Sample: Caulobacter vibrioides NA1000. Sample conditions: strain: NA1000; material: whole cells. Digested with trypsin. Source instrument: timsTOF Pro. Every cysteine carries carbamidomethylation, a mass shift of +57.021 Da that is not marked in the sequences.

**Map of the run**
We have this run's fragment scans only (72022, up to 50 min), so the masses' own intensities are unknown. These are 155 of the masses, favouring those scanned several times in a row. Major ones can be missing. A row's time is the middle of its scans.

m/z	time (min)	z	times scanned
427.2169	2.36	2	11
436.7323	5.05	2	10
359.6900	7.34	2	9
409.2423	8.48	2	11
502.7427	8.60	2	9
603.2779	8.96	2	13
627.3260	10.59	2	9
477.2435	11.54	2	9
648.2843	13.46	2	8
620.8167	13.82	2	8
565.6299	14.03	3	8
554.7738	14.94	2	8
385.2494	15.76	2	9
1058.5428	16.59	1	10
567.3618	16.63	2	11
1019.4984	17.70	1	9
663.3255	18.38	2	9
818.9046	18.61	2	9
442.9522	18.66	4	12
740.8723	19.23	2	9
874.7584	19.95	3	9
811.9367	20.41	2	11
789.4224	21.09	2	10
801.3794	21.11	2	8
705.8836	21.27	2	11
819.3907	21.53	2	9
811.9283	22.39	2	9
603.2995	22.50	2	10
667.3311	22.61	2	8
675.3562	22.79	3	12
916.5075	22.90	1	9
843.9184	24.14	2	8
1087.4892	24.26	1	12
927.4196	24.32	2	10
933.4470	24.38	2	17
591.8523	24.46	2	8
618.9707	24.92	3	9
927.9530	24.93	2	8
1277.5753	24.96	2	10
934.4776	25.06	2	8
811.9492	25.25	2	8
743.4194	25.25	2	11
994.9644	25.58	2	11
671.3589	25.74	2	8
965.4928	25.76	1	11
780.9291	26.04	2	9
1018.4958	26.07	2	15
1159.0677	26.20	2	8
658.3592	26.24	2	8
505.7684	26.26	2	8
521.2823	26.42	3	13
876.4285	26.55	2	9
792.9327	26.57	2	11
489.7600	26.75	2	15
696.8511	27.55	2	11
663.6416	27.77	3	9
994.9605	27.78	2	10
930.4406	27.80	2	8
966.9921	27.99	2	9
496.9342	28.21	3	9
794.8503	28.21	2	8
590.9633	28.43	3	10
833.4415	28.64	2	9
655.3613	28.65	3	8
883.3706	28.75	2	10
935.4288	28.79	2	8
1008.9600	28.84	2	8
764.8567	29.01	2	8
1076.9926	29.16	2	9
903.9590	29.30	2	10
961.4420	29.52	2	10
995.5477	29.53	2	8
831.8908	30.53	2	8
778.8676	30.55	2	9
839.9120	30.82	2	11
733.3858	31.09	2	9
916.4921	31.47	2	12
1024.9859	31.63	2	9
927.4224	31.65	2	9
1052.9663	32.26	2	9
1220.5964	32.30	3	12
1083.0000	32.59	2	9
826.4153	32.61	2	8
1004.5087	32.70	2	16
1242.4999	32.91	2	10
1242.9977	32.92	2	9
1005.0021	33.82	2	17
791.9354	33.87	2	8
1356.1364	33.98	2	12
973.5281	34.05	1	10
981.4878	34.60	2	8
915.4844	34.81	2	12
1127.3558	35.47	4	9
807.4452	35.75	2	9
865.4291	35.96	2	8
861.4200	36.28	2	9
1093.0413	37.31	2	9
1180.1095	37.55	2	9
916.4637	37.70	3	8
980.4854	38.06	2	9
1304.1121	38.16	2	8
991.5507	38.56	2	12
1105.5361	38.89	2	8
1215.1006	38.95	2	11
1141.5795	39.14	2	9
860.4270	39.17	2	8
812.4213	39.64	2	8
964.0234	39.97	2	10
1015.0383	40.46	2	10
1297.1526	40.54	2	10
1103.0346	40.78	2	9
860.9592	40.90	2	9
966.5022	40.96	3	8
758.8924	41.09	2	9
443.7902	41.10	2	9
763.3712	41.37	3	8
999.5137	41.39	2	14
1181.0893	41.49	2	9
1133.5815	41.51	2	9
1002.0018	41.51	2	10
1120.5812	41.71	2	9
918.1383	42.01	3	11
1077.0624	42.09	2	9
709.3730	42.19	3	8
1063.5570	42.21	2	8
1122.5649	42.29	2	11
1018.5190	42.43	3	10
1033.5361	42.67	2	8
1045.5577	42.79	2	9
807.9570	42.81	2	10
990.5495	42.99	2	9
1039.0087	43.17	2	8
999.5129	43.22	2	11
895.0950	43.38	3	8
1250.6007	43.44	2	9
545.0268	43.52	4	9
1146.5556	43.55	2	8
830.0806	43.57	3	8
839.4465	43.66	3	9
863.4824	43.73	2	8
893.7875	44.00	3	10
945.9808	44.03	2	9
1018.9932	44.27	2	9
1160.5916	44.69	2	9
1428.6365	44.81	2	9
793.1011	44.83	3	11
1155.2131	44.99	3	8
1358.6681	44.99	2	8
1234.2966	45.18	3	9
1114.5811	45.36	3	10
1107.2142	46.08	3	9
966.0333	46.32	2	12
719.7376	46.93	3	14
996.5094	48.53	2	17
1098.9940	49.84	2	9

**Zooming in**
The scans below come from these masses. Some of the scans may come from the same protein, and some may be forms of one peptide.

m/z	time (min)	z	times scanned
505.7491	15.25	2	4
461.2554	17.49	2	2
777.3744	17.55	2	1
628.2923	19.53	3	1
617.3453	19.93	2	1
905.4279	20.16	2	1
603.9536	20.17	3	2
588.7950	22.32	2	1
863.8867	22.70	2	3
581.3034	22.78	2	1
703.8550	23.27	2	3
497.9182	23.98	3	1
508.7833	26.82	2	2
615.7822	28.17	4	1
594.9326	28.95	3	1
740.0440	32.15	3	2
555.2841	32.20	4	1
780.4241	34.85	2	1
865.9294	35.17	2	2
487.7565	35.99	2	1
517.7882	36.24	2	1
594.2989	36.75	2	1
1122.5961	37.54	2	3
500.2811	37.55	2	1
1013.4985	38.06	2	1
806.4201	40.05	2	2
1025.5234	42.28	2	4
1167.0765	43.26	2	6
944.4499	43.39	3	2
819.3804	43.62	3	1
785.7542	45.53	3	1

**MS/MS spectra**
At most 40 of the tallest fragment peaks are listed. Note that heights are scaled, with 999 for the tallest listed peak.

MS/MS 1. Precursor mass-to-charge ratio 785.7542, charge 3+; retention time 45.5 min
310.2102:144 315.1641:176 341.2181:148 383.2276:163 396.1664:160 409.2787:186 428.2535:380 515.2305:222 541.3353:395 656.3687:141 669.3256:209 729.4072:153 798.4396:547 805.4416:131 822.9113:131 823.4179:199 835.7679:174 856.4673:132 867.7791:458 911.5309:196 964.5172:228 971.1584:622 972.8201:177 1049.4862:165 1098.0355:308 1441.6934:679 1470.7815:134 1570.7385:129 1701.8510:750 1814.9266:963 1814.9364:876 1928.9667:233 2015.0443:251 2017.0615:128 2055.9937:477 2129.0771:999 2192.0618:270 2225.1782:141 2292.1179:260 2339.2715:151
Annotation: [(2129.0771, "y20"), (1814.9266, "y17"), (1701.8510, "y16"), (798.4396, "y8"), (541.3353, "b5"), (428.2535, "b4"), (2015.0443, "y19"), (964.5172, "y18++"), (823.4179, "y15++ 13C"), (911.5309, "y9"), (315.1641, "int(LNS)"), (341.2181, "b3"), (656.3687, "y6"), (2225.1782, "y21-NH3"), (822.9113, "y15++")]
Top hit: LLNSLLGLDENDFLAATHGTIK, probability 0.90

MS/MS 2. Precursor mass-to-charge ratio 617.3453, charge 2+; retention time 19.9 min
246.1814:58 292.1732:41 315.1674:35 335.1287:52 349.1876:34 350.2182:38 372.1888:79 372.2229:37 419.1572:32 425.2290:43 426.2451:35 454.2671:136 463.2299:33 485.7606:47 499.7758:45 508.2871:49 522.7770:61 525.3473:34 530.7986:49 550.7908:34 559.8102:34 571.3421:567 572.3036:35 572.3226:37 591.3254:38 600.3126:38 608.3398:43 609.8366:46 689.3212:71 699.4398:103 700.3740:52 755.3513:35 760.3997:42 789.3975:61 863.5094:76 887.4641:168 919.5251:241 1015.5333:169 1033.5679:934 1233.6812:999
Annotation: [(1233.6812, "prec"), (1033.5679, "y9"), (571.3421, "y5"), (919.5251, "y8"), (454.2671, "int(KPEV)"), (699.4398, "y6"), (372.1888, "b4"), (246.1814, "y2"), (508.2871, "y9-H2O++"), (608.3398, "prec-H2O++"), (760.3997, "b7"), (315.1674, "b3"), (349.1876, "int(GYK)"), (463.2299, "int(NGYK)")]
Top hit: TVNGYKPEVVK, probability 0.99

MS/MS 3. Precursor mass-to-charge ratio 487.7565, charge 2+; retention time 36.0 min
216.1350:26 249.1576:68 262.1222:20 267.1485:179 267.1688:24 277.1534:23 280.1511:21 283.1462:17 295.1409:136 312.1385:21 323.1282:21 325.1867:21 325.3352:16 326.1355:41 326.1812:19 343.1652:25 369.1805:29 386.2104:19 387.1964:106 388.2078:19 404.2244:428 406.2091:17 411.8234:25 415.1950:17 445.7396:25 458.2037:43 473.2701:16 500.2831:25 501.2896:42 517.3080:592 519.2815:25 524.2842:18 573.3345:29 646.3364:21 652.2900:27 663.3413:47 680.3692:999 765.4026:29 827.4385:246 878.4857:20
Annotation: [(680.3692, "y6"), (517.3080, "y5"), (404.2244, "y4"), (827.4385, "y7"), (267.1485, "a2"), (295.1409, "b2"), (387.1964, "y4-NH3"), (249.1576, "int(YL-CO)"), (663.3413, "y6-NH3"), (458.2037, "b3"), (500.2831, "y5-NH3"), (277.1534, "int(YL)"), (386.2104, "y4-H2O")]
Top hit: FFYLGATR, probability 0.99

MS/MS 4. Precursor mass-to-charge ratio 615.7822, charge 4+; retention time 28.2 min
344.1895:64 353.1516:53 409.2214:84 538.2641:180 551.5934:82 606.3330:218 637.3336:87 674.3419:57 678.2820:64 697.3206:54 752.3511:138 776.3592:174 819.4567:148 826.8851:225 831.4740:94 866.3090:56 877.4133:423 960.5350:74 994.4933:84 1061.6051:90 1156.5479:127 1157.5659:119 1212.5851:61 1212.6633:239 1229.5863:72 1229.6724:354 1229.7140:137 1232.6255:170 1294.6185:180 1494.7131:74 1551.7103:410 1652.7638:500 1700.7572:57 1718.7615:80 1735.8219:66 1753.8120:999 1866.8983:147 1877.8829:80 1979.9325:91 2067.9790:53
Annotation: [(1753.8120, "y15"), (1652.7638, "y14"), (877.4133, "y15++"), (1551.7103, "y13"), (826.8851, "y14++"), (1294.6185, "y10"), (538.2641, "y4"), (776.3592, "y13++"), (1866.8983, "y16"), (752.3511, "y6"), (1157.5659, "y9"), (637.3336, "y5"), (409.2214, "y3"), (994.4933, "y8"), (551.5934, "y14+++"), (1494.7131, "y12"), (1735.8219, "y15-H2O"), (2067.9790, "y18")]
Top hit: DGYGSNLTTGAEHYNKDVEAYR, probability 0.99

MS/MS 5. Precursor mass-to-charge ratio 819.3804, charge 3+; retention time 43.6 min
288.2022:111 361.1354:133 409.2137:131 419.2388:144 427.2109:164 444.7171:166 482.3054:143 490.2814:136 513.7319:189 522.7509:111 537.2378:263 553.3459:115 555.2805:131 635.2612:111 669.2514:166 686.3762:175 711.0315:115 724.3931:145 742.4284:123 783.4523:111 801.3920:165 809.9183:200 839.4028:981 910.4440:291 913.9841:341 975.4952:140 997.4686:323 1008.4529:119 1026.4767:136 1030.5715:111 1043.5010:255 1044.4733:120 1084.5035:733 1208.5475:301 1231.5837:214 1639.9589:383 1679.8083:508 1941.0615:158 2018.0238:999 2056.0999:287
Annotation: [(839.4028, "y7"), (1084.5035, "y10"), (997.4686, "y9"), (1208.5475, "b11-NH3"), (910.4440, "y8"), (1231.5837, "y11"), (686.3762, "b6"), (801.3920, "b7"), (427.2109, "b4-NH3"), (724.3931, "y6"), (419.2388, "y3"), (490.2814, "y4"), (361.1354, "int(SSAD)"), (555.2805, "b5-H2O"), (1044.4733, "b10-H2O"), (288.2022, "y2")]
Top hit: QTITELDSSSYFSSADSFAMIR, probability 0.99

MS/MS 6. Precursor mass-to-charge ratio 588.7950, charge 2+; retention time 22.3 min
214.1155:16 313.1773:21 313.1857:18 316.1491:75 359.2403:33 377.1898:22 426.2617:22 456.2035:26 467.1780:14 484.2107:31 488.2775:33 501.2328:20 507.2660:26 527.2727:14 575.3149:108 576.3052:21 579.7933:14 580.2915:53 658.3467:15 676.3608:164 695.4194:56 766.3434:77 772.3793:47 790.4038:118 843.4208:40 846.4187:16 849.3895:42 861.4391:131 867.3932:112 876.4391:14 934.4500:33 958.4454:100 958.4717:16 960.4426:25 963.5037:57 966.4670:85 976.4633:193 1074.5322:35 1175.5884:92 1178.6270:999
Annotation: [(976.4633, "y9"), (676.3608, "y6"), (861.4391, "y8"), (790.4038, "y7"), (575.3149, "y5"), (316.1491, "b3"), (580.2915, "prec-NH3++"), (843.4208, "y8-H2O"), (359.2403, "y3"), (488.2775, "y4"), (484.2107, "b5-NH3"), (501.2328, "b5"), (958.4717, "y9-H2O"), (658.3467, "y6-H2O"), (579.7933, "prec-H2O++")]
Top hit: SLDANTSEAIR, probability 0.99

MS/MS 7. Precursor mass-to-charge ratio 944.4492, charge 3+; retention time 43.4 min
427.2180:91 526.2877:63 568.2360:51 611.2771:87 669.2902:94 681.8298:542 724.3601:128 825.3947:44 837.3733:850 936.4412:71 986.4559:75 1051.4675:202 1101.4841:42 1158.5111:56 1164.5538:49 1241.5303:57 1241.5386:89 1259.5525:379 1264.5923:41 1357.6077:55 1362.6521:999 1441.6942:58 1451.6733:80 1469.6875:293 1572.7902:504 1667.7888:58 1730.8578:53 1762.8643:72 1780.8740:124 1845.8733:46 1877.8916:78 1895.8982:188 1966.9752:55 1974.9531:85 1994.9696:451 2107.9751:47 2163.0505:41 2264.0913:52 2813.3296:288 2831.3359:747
Annotation: [(1362.6521, "y12"), (837.3733, "y7"), (2831.3359, "prec"), (681.8298, "y12++"), (1572.7902, "y14"), (1994.9696, "b19"), (1259.5525, "b12"), (1469.6875, "b14"), (1051.4675, "y9"), (1895.8982, "b18"), (724.3601, "b7"), (1780.8740, "b17"), (427.2180, "int(PTLD)"), (1241.5386, "b12-H2O"), (611.2771, "b6"), (1974.9531, "y18-H2O"), (1451.6733, "b14-H2O"), (1877.8916, "b18-H2O"), (986.4559, "b9"), (1762.8643, "b17-H2O"), (936.4412, "y8"), (526.2877, "int(PTLDV)"), (1667.7888, "b16"), (1441.6942, "a14"), (1158.5111, "b11"), (1966.9752, "a19"), (1730.8578, "y16"), (2264.0913, "b22"), (568.2360, "y4"), (1164.5538, "y10"), (2107.9751, "y19"), (1845.8733, "y17"), (825.3947, "b16-H2O++"), (1101.4841, "b10"), (2163.0505, "b21")]
Top hit: GHTDTVIDFDGTPLPTLDVPATYDDR, probability 0.99

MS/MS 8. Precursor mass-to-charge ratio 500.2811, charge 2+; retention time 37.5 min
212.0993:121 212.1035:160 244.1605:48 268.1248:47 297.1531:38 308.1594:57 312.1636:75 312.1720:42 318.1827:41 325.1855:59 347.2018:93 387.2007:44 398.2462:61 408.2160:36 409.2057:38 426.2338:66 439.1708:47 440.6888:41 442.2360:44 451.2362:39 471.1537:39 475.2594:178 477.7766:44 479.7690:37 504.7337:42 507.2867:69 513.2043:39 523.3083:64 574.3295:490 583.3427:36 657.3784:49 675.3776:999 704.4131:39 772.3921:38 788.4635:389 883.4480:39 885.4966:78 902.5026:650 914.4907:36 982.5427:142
Annotation: [(675.3776, "y6"), (902.5026, "y8"), (574.3295, "y5"), (788.4635, "y7"), (475.2594, "y4"), (212.1035, "b2"), (347.2018, "y3"), (507.2867, "b5-H2O"), (426.2338, "b4"), (325.1855, "b3"), (308.1594, "b3-NH3"), (409.2057, "b4-NH3")]
Top hit: PNITVQTAR, probability 0.99

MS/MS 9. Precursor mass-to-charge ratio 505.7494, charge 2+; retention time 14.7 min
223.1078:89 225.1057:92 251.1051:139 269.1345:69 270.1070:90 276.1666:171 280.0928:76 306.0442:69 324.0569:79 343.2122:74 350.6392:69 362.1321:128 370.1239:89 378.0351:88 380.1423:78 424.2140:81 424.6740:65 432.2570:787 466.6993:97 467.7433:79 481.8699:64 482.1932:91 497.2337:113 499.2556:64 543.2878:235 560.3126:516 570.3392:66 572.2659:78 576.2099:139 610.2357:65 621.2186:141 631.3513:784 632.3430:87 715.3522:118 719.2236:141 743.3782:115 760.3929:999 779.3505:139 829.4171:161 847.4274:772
Annotation: [(760.3929, "y7"), (432.2570, "y4"), (631.3513, "y6"), (847.4274, "y8"), (560.3126, "y5"), (543.2878, "y5-NH3"), (276.1666, "y2"), (829.4171, "y8-H2O"), (251.1051, "b2"), (362.1321, "b3-H2O"), (743.3782, "y7-NH3"), (497.2337, "prec-NH3++"), (223.1078, "a2"), (424.2140, "y8++"), (380.1423, "b3")]
Top hit: YSEAQGVTR, probability 0.99

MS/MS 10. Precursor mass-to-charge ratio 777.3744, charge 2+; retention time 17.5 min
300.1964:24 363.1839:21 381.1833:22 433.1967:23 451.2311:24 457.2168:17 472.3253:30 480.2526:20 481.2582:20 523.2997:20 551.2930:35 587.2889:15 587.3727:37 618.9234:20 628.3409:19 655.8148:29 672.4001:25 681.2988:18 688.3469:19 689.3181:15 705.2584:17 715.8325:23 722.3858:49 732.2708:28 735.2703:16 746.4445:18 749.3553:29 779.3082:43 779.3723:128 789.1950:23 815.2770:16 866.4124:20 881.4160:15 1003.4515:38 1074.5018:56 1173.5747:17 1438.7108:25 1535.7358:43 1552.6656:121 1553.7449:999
Annotation: [(1553.7449, "prec"), (779.3723, "y6"), (1074.5018, "y9"), (1003.4515, "y8"), (551.2930, "b5"), (655.8148, "y11++"), (1438.7108, "y12"), (451.2311, "y3"), (381.1833, "b3"), (363.1839, "b3-H2O"), (523.2997, "a5"), (866.4124, "y7"), (480.2526, "b4"), (688.3469, "b6"), (1173.5747, "y10"), (587.2889, "y10++")]
Top hit: DKHVAHSVNDFER, probability 0.99

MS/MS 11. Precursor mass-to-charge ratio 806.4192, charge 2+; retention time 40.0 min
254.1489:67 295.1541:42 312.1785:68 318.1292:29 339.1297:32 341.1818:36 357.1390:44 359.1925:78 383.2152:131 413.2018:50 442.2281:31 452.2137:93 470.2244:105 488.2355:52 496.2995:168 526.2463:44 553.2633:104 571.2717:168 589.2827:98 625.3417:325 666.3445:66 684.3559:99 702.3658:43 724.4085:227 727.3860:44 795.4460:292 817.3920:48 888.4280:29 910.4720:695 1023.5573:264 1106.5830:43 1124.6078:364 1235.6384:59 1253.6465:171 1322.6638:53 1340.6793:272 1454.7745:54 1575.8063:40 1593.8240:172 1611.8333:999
Annotation: none made
Top hit: not identified

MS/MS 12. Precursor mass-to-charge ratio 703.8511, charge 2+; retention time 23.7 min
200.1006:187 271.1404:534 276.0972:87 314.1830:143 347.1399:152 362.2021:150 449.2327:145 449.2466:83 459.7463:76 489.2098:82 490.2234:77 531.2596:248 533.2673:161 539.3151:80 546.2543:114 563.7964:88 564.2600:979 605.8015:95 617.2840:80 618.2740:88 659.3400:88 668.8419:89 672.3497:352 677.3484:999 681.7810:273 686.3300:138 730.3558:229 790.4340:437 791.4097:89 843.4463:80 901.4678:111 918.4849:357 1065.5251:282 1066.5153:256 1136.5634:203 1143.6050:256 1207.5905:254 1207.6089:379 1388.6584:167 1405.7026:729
Annotation: [(677.3484, "y7"), (564.2600, "y6"), (271.1404, "b3"), (790.4340, "y8"), (918.4849, "y9"), (1065.5251, "y10"), (1143.6050, "y12-CH4SO"), (1207.5905, "y12"), (730.3558, "b7"), (1136.5634, "y11"), (200.1006, "b2"), (533.2673, "y10++"), (347.1399, "int(AM[Oxidation]Q)"), (362.2021, "y4"), (449.2327, "y5"), (546.2543, "y6-H2O"), (901.4678, "y9-NH3"), (659.3400, "y7-H2O"), (489.2098, "b5"), (843.4463, "b8"), (459.7463, "y9++")]
Top hit: AQAAM[Oxidation]QLIDSGSAK, probability 0.99

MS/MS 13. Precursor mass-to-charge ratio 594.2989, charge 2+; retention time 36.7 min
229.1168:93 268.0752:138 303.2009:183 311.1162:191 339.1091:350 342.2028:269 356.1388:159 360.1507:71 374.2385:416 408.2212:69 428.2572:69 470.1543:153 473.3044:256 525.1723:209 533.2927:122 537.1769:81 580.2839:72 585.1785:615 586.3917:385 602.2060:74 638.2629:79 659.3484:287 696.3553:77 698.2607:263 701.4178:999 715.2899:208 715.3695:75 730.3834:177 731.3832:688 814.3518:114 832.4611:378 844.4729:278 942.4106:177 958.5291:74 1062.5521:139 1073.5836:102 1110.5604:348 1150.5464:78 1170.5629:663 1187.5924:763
Annotation: none made
Top hit: no peptide assigned

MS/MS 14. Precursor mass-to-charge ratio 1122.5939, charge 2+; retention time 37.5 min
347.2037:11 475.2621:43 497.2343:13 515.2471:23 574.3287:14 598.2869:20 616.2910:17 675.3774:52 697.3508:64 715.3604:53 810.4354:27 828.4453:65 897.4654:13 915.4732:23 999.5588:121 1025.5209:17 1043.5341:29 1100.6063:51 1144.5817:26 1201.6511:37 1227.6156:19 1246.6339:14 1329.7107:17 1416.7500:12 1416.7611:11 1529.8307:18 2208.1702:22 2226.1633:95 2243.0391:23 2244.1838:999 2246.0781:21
Relative to scan 8, the neutral mass is about 1244.63 Da heavier. Shared peaks include that scan's y3, y4, y5 and y6.
Annotation: [(2244.1838, "prec"), (999.5588, "y9"), (828.4453, "b9"), (697.3508, "b8-H2O"), (715.3604, "b8"), (675.3774, "y6"), (1100.6063, "y10"), (475.2621, "y4"), (1201.6511, "y11"), (1043.5341, "b11"), (810.4354, "b9-H2O"), (1144.5817, "b12"), (515.2471, "b6"), (915.4732, "b10"), (598.2869, "b7-H2O"), (1227.6156, "b13-H2O"), (1529.8307, "y14"), (1025.5209, "b11-H2O"), (616.2910, "b7"), (1329.7107, "y12"), (574.3287, "y5"), (497.2343, "b6-H2O"), (897.4654, "b10-H2O"), (1416.7500, "y13"), (347.2037, "y3")]
Top hit: AGGTDITVLSQTTPNITVQTAR, probability 0.99

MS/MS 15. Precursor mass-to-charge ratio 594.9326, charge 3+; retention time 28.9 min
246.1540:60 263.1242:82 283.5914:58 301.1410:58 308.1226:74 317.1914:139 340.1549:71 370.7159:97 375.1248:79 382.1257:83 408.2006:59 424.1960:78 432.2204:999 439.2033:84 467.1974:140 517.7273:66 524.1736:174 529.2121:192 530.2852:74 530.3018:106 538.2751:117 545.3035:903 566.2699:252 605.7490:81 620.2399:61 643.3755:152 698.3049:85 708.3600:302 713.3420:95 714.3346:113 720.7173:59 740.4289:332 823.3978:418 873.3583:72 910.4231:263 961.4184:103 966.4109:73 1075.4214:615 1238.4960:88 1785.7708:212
Annotation: [(432.2204, "y4"), (545.3035, "y5"), (1075.4214, "b10"), (823.3978, "y7"), (708.3600, "y6"), (910.4231, "y8"), (566.2699, "b6"), (529.2121, "b10-H2O++"), (467.1974, "b5"), (317.1914, "y3"), (538.2751, "a6"), (713.3420, "b7"), (1238.4960, "b11"), (439.2033, "a5"), (873.3583, "b8"), (246.1540, "y2"), (408.2006, "int(NGHV)")]
Top hit: TGNGHVFCSDYIDAAR, probability 0.99

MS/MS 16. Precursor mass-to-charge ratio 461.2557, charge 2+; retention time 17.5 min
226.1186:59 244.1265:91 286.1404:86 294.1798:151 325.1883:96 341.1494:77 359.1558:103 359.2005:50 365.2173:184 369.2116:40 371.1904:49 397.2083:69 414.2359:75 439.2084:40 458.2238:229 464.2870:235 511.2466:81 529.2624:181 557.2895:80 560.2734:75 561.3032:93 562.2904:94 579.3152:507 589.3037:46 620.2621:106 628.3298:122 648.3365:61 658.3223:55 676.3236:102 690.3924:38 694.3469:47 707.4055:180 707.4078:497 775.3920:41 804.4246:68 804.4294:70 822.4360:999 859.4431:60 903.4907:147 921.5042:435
Annotation: [(822.4360, "y7"), (579.3152, "y5"), (707.4078, "y6"), (921.5042, "prec"), (464.2870, "y4"), (458.2238, "b4"), (365.2173, "y3"), (294.1798, "y2"), (628.3298, "b6"), (359.1558, "int(DKD)"), (325.1883, "b3-H2O"), (562.2904, "y5-NH3"), (561.3032, "y5-H2O"), (244.1265, "int(DK)"), (286.1404, "int(DVA)"), (557.2895, "b5"), (414.2359, "int(KDVA)"), (804.4246, "y7-H2O"), (775.3920, "b7")]
Top hit: VDKDVAFK, probability 0.99

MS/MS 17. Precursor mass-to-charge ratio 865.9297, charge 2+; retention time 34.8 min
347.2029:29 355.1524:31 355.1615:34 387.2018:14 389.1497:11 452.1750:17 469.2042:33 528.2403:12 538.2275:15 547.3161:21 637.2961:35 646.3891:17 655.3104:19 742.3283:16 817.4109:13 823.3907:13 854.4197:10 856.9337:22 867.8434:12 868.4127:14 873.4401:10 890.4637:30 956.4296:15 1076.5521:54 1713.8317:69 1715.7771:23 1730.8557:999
Annotation: [(1730.8557, "prec"), (1076.5521, "y10"), (637.2961, "b7-H2O"), (355.1615, "b4"), (469.2042, "b5"), (890.4637, "y8"), (347.2029, "y3"), (856.9337, "prec-H2O++"), (547.3161, "y5"), (655.3104, "b7"), (646.3891, "y6"), (452.1750, "b5-NH3"), (742.3283, "b8"), (538.2275, "b6-H2O"), (956.4296, "b10"), (817.4109, "y16++"), (823.3907, "b9-H2O"), (873.4401, "y8-NH3")]
Top hit: PAADNSVSVDEVTVTAR, probability 0.99

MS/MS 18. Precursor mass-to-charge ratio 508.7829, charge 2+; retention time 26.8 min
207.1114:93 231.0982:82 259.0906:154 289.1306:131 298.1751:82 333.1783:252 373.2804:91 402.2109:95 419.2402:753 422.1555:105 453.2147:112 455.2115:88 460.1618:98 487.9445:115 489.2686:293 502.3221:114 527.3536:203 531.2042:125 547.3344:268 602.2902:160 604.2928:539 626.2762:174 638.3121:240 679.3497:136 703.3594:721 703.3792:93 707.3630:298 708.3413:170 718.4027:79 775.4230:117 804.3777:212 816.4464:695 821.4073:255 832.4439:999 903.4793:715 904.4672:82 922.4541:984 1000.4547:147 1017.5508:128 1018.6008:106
Annotation: [(832.4439, "y8"), (903.4793, "y9"), (626.2762, "b7-H2O"), (775.4230, "y7"), (502.3221, "y4"), (373.2804, "y3"), (718.4027, "y6")]
Top hit: IAGGTDEILK, probability 0.99

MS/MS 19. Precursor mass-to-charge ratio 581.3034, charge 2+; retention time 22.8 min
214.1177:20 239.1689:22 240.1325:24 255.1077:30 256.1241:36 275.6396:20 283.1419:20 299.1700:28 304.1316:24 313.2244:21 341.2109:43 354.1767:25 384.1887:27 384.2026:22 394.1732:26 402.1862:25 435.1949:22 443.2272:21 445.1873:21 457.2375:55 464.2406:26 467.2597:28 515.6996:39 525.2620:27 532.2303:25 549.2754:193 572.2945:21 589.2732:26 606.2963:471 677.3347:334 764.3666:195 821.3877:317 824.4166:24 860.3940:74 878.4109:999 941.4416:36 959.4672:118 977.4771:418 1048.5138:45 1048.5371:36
Annotation: [(878.4109, "y9"), (606.2963, "y5"), (977.4771, "y10"), (677.3347, "y6"), (821.3877, "y8"), (764.3666, "y7"), (549.2754, "y4"), (959.4672, "y10-H2O"), (860.3940, "y9-H2O"), (1048.5138, "y11"), (467.2597, "b6-H2O"), (589.2732, "y5-NH3"), (824.4166, "b10"), (435.1949, "y3-NH3"), (572.2945, "prec-H2O++"), (214.1177, "int(VGG)")]
Top hit: LAVGGSAGPNYR, probability 0.99

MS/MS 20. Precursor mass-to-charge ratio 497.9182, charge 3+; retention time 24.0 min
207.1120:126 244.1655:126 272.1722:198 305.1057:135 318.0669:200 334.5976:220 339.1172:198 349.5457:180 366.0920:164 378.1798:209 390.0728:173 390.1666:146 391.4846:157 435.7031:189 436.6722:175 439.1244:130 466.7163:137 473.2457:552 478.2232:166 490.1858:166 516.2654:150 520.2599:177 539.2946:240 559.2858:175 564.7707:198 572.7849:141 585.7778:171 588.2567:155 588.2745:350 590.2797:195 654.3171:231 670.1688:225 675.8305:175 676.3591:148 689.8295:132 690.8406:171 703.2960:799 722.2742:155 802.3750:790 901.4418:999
Annotation: [(901.4418, "y8"), (703.2960, "y6"), (802.3750, "y7"), (473.2457, "y4"), (588.2745, "y5"), (654.3171, "y11++"), (272.1722, "y2"), (572.7849, "y10++"), (689.8295, "y12++")]
Top hit: LAYDKVVDDSNPR, probability 0.99

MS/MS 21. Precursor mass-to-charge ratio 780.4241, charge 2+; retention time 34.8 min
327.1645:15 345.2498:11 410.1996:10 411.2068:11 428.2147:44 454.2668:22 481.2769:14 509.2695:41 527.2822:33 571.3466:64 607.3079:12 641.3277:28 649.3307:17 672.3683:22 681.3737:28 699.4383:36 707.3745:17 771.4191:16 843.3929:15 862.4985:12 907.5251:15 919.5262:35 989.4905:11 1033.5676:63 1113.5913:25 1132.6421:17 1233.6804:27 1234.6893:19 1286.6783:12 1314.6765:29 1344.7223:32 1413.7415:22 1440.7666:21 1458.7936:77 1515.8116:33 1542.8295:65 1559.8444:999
Compared with scan 2, this peptide measures about 326.16 Da heavier. The peaks in common include that scan's y5, y6, y8 and y9. Shifted by that mass: scan 2's b3 to 641.3277 (b6 here).
Annotation: [(1559.8444, "prec"), (1458.7936, "y13"), (571.3466, "y5"), (1033.5676, "y9"), (428.2147, "b4"), (509.2695, "b5-H2O"), (699.4383, "y6"), (919.5262, "y8"), (527.2822, "b5"), (1344.7223, "y12-NH3"), (1314.6765, "b12"), (641.3277, "b6"), (681.3737, "y12++"), (1233.6804, "y11"), (454.2668, "int(KPEV)"), (1413.7415, "b13"), (672.3683, "y12-H2O++"), (1440.7666, "y13-H2O"), (1234.6893, "y11 13C"), (707.3745, "b13++"), (649.3307, "b12-NH3++"), (1132.6421, "y10"), (771.4191, "prec-H2O++"), (843.3929, "b8-H2O"), (327.1645, "b3"), (862.4985, "y7"), (1286.6783, "a12"), (989.4905, "b9"), (345.2498, "y3"), (410.1996, "b4-H2O")]
Top hit: TPQTVNGYKPEVVK, probability 0.99

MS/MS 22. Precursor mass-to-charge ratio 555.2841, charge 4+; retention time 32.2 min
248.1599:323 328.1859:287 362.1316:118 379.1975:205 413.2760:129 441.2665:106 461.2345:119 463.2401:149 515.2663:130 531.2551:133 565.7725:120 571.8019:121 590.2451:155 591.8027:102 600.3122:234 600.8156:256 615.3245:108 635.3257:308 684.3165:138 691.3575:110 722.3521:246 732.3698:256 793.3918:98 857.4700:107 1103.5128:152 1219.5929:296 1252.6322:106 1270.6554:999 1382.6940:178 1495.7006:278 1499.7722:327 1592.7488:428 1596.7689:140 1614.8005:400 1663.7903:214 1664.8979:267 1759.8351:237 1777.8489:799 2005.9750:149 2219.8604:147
Annotation: [(1270.6554, "y12"), (1777.8489, "y16"), (1614.8005, "y15"), (1499.7722, "y14"), (248.1599, "y2"), (328.1859, "b3"), (600.8156, "y11++ 13C"), (1759.8351, "y16-H2O"), (600.3122, "y11++"), (379.1975, "y3"), (2005.9750, "y18"), (1596.7689, "y15-H2O"), (515.2663, "y9++"), (413.2760, "a4"), (571.8019, "y10++"), (461.2345, "y4-NH3"), (691.3575, "y13-NH3++"), (615.3245, "y5"), (857.4700, "y7"), (441.2665, "b4"), (1252.6322, "y12-H2O"), (591.8027, "y11-NH3++"), (793.3918, "b15-H2O++")]
Top hit: VLDIYDTQAGLGDKNHVMTK, probability 0.99

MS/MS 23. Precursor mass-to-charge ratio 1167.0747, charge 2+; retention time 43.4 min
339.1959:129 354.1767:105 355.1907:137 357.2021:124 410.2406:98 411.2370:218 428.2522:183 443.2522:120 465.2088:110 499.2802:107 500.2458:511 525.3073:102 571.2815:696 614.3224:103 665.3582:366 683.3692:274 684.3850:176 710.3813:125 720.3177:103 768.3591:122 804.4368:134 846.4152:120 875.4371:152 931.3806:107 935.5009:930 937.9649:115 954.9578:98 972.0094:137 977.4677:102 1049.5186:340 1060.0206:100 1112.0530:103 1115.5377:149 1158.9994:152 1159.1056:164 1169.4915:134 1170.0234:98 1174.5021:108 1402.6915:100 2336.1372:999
Annotation: [(935.5009, "y10"), (571.2815, "y6"), (500.2458, "y5"), (665.3582, "b8-H2O"), (1049.5186, "y11-NH3"), (683.3692, "b8"), (428.2522, "b5"), (354.1767, "int(APNA)"), (525.3073, "b6"), (410.2406, "b5-H2O")]
Top hit: AAATLPSAPPMMQMPPAVAPNAAQ, probability 0.90

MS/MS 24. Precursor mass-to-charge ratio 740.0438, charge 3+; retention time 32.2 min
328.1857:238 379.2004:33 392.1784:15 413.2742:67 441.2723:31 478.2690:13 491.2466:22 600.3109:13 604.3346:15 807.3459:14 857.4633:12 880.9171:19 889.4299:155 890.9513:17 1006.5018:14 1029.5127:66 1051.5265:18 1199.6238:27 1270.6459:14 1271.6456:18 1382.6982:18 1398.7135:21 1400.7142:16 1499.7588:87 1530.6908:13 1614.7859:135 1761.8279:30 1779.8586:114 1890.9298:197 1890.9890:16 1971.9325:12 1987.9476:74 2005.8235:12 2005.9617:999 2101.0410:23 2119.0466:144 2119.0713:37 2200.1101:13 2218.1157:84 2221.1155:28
The same neutral mass as scan 22, at another charge and at about the same time. The peaks in common include scan 22's b4, y3, y7, y11++, y12, y14, y15 and y18.
Annotation: [(2005.9617, "y18"), (328.1857, "b3"), (1890.9298, "y17"), (889.4299, "y16++"), (2119.0466, "y19"), (1614.7859, "y15"), (1499.7588, "y14"), (2218.1157, "prec"), (1987.9476, "y18-H2O"), (413.2742, "a4"), (1029.5127, "y9"), (379.2004, "y3"), (441.2723, "b4"), (1199.6238, "y11"), (2101.0410, "y19-H2O"), (1398.7135, "y13"), (880.9171, "y16-NH3++"), (1271.6456, "y12 13C"), (604.3346, "b5"), (392.1784, "int(DIY)"), (1270.6459, "y12"), (600.3109, "y11++"), (478.2690, "y4"), (857.4633, "y7")]
Top hit: VLDIYDTQAGLGDKNHVMTK, probability 0.99

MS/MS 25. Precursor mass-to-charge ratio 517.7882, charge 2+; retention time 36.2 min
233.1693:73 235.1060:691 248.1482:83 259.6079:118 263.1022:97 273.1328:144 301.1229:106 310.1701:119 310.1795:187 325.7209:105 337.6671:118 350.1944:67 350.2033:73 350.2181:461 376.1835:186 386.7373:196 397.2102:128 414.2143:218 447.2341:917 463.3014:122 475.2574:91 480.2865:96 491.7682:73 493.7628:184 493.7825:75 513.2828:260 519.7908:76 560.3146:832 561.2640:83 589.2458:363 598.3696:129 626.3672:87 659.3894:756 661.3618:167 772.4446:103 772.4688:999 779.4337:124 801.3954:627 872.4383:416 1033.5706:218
Annotation: [(772.4688, "y6"), (447.2341, "y3"), (560.3146, "y4"), (659.3894, "y5"), (235.1060, "a2"), (350.2181, "int(VLH)"), (513.2828, "int(VLHY)"), (414.2143, "int(LHY)"), (386.7373, "y6++"), (310.1795, "y2"), (376.1835, "b3"), (463.3014, "int(LVLH)"), (263.1022, "b2"), (475.2574, "b4")]
Top hit: DFLVLHYK, probability 0.99

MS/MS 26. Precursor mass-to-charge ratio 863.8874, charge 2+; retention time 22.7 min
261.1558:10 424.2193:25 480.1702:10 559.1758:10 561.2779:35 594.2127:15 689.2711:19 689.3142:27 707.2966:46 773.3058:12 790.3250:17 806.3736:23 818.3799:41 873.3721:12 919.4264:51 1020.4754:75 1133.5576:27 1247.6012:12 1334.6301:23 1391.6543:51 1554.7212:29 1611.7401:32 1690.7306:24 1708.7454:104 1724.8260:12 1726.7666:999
Compared with scan 4, this peptide measures about 733.34 Da lighter. Shifted by that mass: scan 4's y8 to 261.1558 (y2 here), y9 to 424.2193 (y3 here), y10 to 561.2779 (y4 here), y13 to 818.3799 (y7 here), y14 to 919.4264 (y8 here).
Annotation: [(1726.7666, "prec"), (1020.4754, "y9"), (919.4264, "y8"), (1391.6543, "y13"), (707.2966, "b7"), (818.3799, "y7"), (561.2779, "y4"), (1611.7401, "y15"), (1554.7212, "y14"), (1133.5576, "y10"), (424.2193, "y3"), (806.3736, "y15++"), (1334.6301, "y12"), (594.2127, "b6"), (1247.6012, "y11"), (480.1702, "b5"), (261.1558, "y2")]
Top hit: DGYGSNLTTGAEHYNK, probability 0.99

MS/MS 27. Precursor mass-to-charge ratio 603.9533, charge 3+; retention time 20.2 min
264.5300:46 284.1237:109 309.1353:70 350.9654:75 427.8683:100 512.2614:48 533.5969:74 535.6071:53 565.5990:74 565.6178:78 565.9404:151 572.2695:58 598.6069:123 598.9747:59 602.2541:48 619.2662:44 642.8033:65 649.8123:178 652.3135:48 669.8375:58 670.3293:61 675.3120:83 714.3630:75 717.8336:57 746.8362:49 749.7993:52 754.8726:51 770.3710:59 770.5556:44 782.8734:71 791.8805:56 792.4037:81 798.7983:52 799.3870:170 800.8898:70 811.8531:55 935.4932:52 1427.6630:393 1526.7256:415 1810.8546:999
Annotation: [(1526.7256, "y13"), (1427.6630, "y12"), (649.8123, "y11++"), (799.3870, "y14++"), (284.1237, "b3"), (717.8336, "b12++"), (652.3135, "b11++")]
Top hit: DPAVECRPIHQMSGGR, probability 0.90

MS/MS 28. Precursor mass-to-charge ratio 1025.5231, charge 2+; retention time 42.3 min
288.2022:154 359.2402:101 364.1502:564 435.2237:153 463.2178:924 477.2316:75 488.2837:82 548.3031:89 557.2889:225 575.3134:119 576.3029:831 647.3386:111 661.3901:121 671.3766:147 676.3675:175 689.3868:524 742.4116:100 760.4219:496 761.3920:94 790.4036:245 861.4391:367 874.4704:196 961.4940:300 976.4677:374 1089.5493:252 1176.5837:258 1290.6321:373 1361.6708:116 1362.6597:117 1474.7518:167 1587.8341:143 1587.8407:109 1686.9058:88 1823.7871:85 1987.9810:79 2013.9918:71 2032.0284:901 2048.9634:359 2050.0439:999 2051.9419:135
Against scan 6, the neutral mass is about 873.46 Da heavier. The peaks in common include that scan's y3, y4, y5, y6, y7, y8 and y9.
Annotation: [(2050.0439, "prec"), (463.2178, "b4"), (576.3029, "b5"), (364.1502, "b3"), (689.3868, "b6"), (760.4219, "b7"), (976.4677, "y9"), (1290.6321, "y12"), (861.4391, "y8"), (961.4940, "b9"), (1176.5837, "y11"), (1089.5493, "y10"), (790.4036, "y7"), (874.4704, "b8"), (676.3675, "y6"), (1474.7518, "y14"), (288.2022, "y2"), (435.2237, "a4"), (671.3766, "b6-H2O"), (1587.8341, "y15"), (661.3901, "a6"), (575.3134, "y5"), (1361.6708, "y13"), (359.2402, "y3"), (742.4116, "b7-H2O"), (1686.9058, "y16"), (488.2837, "y4")]
Top hit: SEFVILANSLDANTSEAIR, probability 0.99

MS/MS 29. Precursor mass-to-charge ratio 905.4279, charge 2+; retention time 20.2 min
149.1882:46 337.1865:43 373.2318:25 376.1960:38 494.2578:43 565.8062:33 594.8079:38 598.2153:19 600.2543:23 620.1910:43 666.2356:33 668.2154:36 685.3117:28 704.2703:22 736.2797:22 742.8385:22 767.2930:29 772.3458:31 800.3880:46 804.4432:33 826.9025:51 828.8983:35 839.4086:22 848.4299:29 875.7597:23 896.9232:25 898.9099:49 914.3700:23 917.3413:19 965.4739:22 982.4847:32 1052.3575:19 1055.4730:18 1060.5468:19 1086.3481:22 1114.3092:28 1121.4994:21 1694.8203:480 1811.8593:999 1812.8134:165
Annotation: [(1694.8203, "y15"), (376.1960, "y4"), (982.4847, "y9"), (772.3458, "y7"), (896.9232, "prec-NH3++"), (839.4086, "y15-NH3++"), (965.4739, "y9-NH3")]
Top hit: DPAVECRPIHQMSGGR, probability 0.90

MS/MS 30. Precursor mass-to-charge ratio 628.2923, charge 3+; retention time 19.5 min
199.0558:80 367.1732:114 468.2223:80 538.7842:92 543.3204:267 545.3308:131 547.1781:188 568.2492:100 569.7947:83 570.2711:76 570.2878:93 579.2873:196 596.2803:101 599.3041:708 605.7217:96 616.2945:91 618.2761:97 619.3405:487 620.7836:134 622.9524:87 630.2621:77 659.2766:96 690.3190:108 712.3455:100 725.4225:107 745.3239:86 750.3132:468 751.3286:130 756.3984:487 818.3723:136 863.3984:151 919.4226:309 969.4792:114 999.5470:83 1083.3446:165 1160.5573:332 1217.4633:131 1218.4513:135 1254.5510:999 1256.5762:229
Against scan 26, the neutral mass is about 156.09 Da heavier. Recurring here: scan 26's y7 and y8. Moved by the same mass: that scan's b6 to 750.3132 (b7 here), b7 to 863.3984 (b8 here).
Annotation: [(750.3132, "b7"), (919.4226, "y8"), (863.3984, "b8"), (818.3723, "y7"), (690.3190, "y5")]
Top hit: RDGYGSNLTTGAEHYNK, probability 0.90

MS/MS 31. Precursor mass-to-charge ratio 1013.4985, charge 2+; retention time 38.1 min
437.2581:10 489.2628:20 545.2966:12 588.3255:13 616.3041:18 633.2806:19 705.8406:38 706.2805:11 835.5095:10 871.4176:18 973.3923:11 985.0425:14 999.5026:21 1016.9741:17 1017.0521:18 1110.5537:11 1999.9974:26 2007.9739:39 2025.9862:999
Annotation: [(705.8406, "y11++"), (616.3041, "b6"), (1110.5537, "y9"), (706.2805, "b12++")]
Top hit: VWTTGAHYCDYGILLTR, probability 0.90

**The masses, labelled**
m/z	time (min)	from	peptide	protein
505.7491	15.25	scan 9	YSEAQGVTR	Tryptophan halogenase superfamily protein (A0A0H3C9M7)
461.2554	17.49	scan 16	VDKDVAFK	Acyl-CoA dehydrogenase (A0A0H3C9E8)
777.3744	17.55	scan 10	DKHVAHSVNDFER	Uncharacterized protein (A0A0H3CAB0)
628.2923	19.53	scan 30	RDGYGSNLTTGAEHYNK	TonB-dependent receptor (A0A0H3C5N1)
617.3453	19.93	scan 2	TVNGYKPEVVK	TonB-dependent receptor (A0A0H3C5N1)
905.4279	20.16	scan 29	DPAVECRPIHQMSGGR	Acyl-CoA dehydrogenase (A0A0H3C9E8)
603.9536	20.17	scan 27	DPAVECRPIHQMSGGR	Acyl-CoA dehydrogenase (A0A0H3C9E8)
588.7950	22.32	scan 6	SLDANTSEAIR	Conserved hypothetical membrane protein (A0A0H3C8N5)
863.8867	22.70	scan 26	DGYGSNLTTGAEHYNK	TonB-dependent receptor (A0A0H3C5N1)
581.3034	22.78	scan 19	LAVGGSAGPNYR	Acyl-CoA dehydrogenase (A0A0H3C9E8)
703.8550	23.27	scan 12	AQAAM[Oxidation]QLIDSGSAK	Conserved hypothetical membrane protein (A0A0H3C8N5)
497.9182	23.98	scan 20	LAYDKVVDDSNPR	TonB-dependent receptor (A0A0H3C5N1)
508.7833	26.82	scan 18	IAGGTDEILK	Acyl-CoA dehydrogenase (A0A0H3C9E8)
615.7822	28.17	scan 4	DGYGSNLTTGAEHYNKDVEAYR	TonB-dependent receptor (A0A0H3C5N1)
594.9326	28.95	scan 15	TGNGHVFCSDYIDAAR	Tryptophan halogenase superfamily protein (A0A0H3C9M7)
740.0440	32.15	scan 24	VLDIYDTQAGLGDKNHVMTK	TonB-dependent receptor (A0A0H3C5N1)
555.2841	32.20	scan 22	VLDIYDTQAGLGDKNHVMTK	TonB-dependent receptor (A0A0H3C5N1)
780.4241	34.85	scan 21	TPQTVNGYKPEVVK	TonB-dependent receptor (A0A0H3C5N1)
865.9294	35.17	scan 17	PAADNSVSVDEVTVTAR	TonB-dependent receptor (A0A0H3C5N1)
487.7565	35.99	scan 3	FFYLGATR	TonB-dependent receptor (A0A0H3C5N1)
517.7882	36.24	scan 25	DFLVLHYK	Tryptophan halogenase superfamily protein (A0A0H3C9M7)
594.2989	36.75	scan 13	unlabelled	-
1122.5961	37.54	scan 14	AGGTDITVLSQTTPNITVQTAR	TonB-dependent receptor (A0A0H3C5N1)
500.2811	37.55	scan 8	PNITVQTAR	TonB-dependent receptor (A0A0H3C5N1)
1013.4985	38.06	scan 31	VWTTGAHYCDYGILLTR	Acyl-CoA dehydrogenase (A0A0H3C9E8)
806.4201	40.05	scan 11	unlabelled	-
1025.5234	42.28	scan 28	SEFVILANSLDANTSEAIR	Conserved hypothetical membrane protein (A0A0H3C8N5)
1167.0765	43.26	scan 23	AAATLPSAPPMMQMPPAVAPNAAQ	Conserved hypothetical membrane protein (A0A0H3C8N5)
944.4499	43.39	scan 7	GHTDTVIDFDGTPLPTLDVPATYDDR	TonB-dependent receptor (A0A0H3C5N1)
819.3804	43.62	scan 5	QTITELDSSSYFSSADSFAMIR	Succinyl-CoA:3-ketoacid-coenzyme A transferase subunit B (A0A0H3C682)
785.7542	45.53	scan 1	LLNSLLGLDENDFLAATHGTIK	Tryptophan halogenase superfamily protein (A0A0H3C9M7)

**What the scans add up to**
- Scans 1, 9, 15 and 25: 4 peptides of Tryptophan halogenase superfamily protein (CCNA_02371, A0A0H3C9M7). These scans cover residues 58-79, 173-181, 279-294 and 387-394 of its 504 residues.
- Scans 2, 3, 4, 7, 8, 14, 17, 20, 21, 22, 24, 26 and 30: 12 peptides of TonB-dependent receptor (CCNA_00338, A0A0H3C5N1). These scans cover residues 28-44, 68-89, 210-232, 247-259, 274-293, 318-343, 431-438 and 503-516 of its 746 residues.
- Scans 6, 12, 23 and 28: 4 peptides of Conserved hypothetical membrane protein (CCNA_01724, A0A0H3C8N5). These scans cover residues 185-203, 206-219 and 227-250 of its 250 residues.
- Scans 16, 18, 19, 27, 29 and 31: 5 peptides of Acyl-CoA dehydrogenase (CCNA_02563, A0A0H3C9E8). These scans cover residues 161-177, 197-212, 249-260, 369-378 and 394-401 of its 407 residues.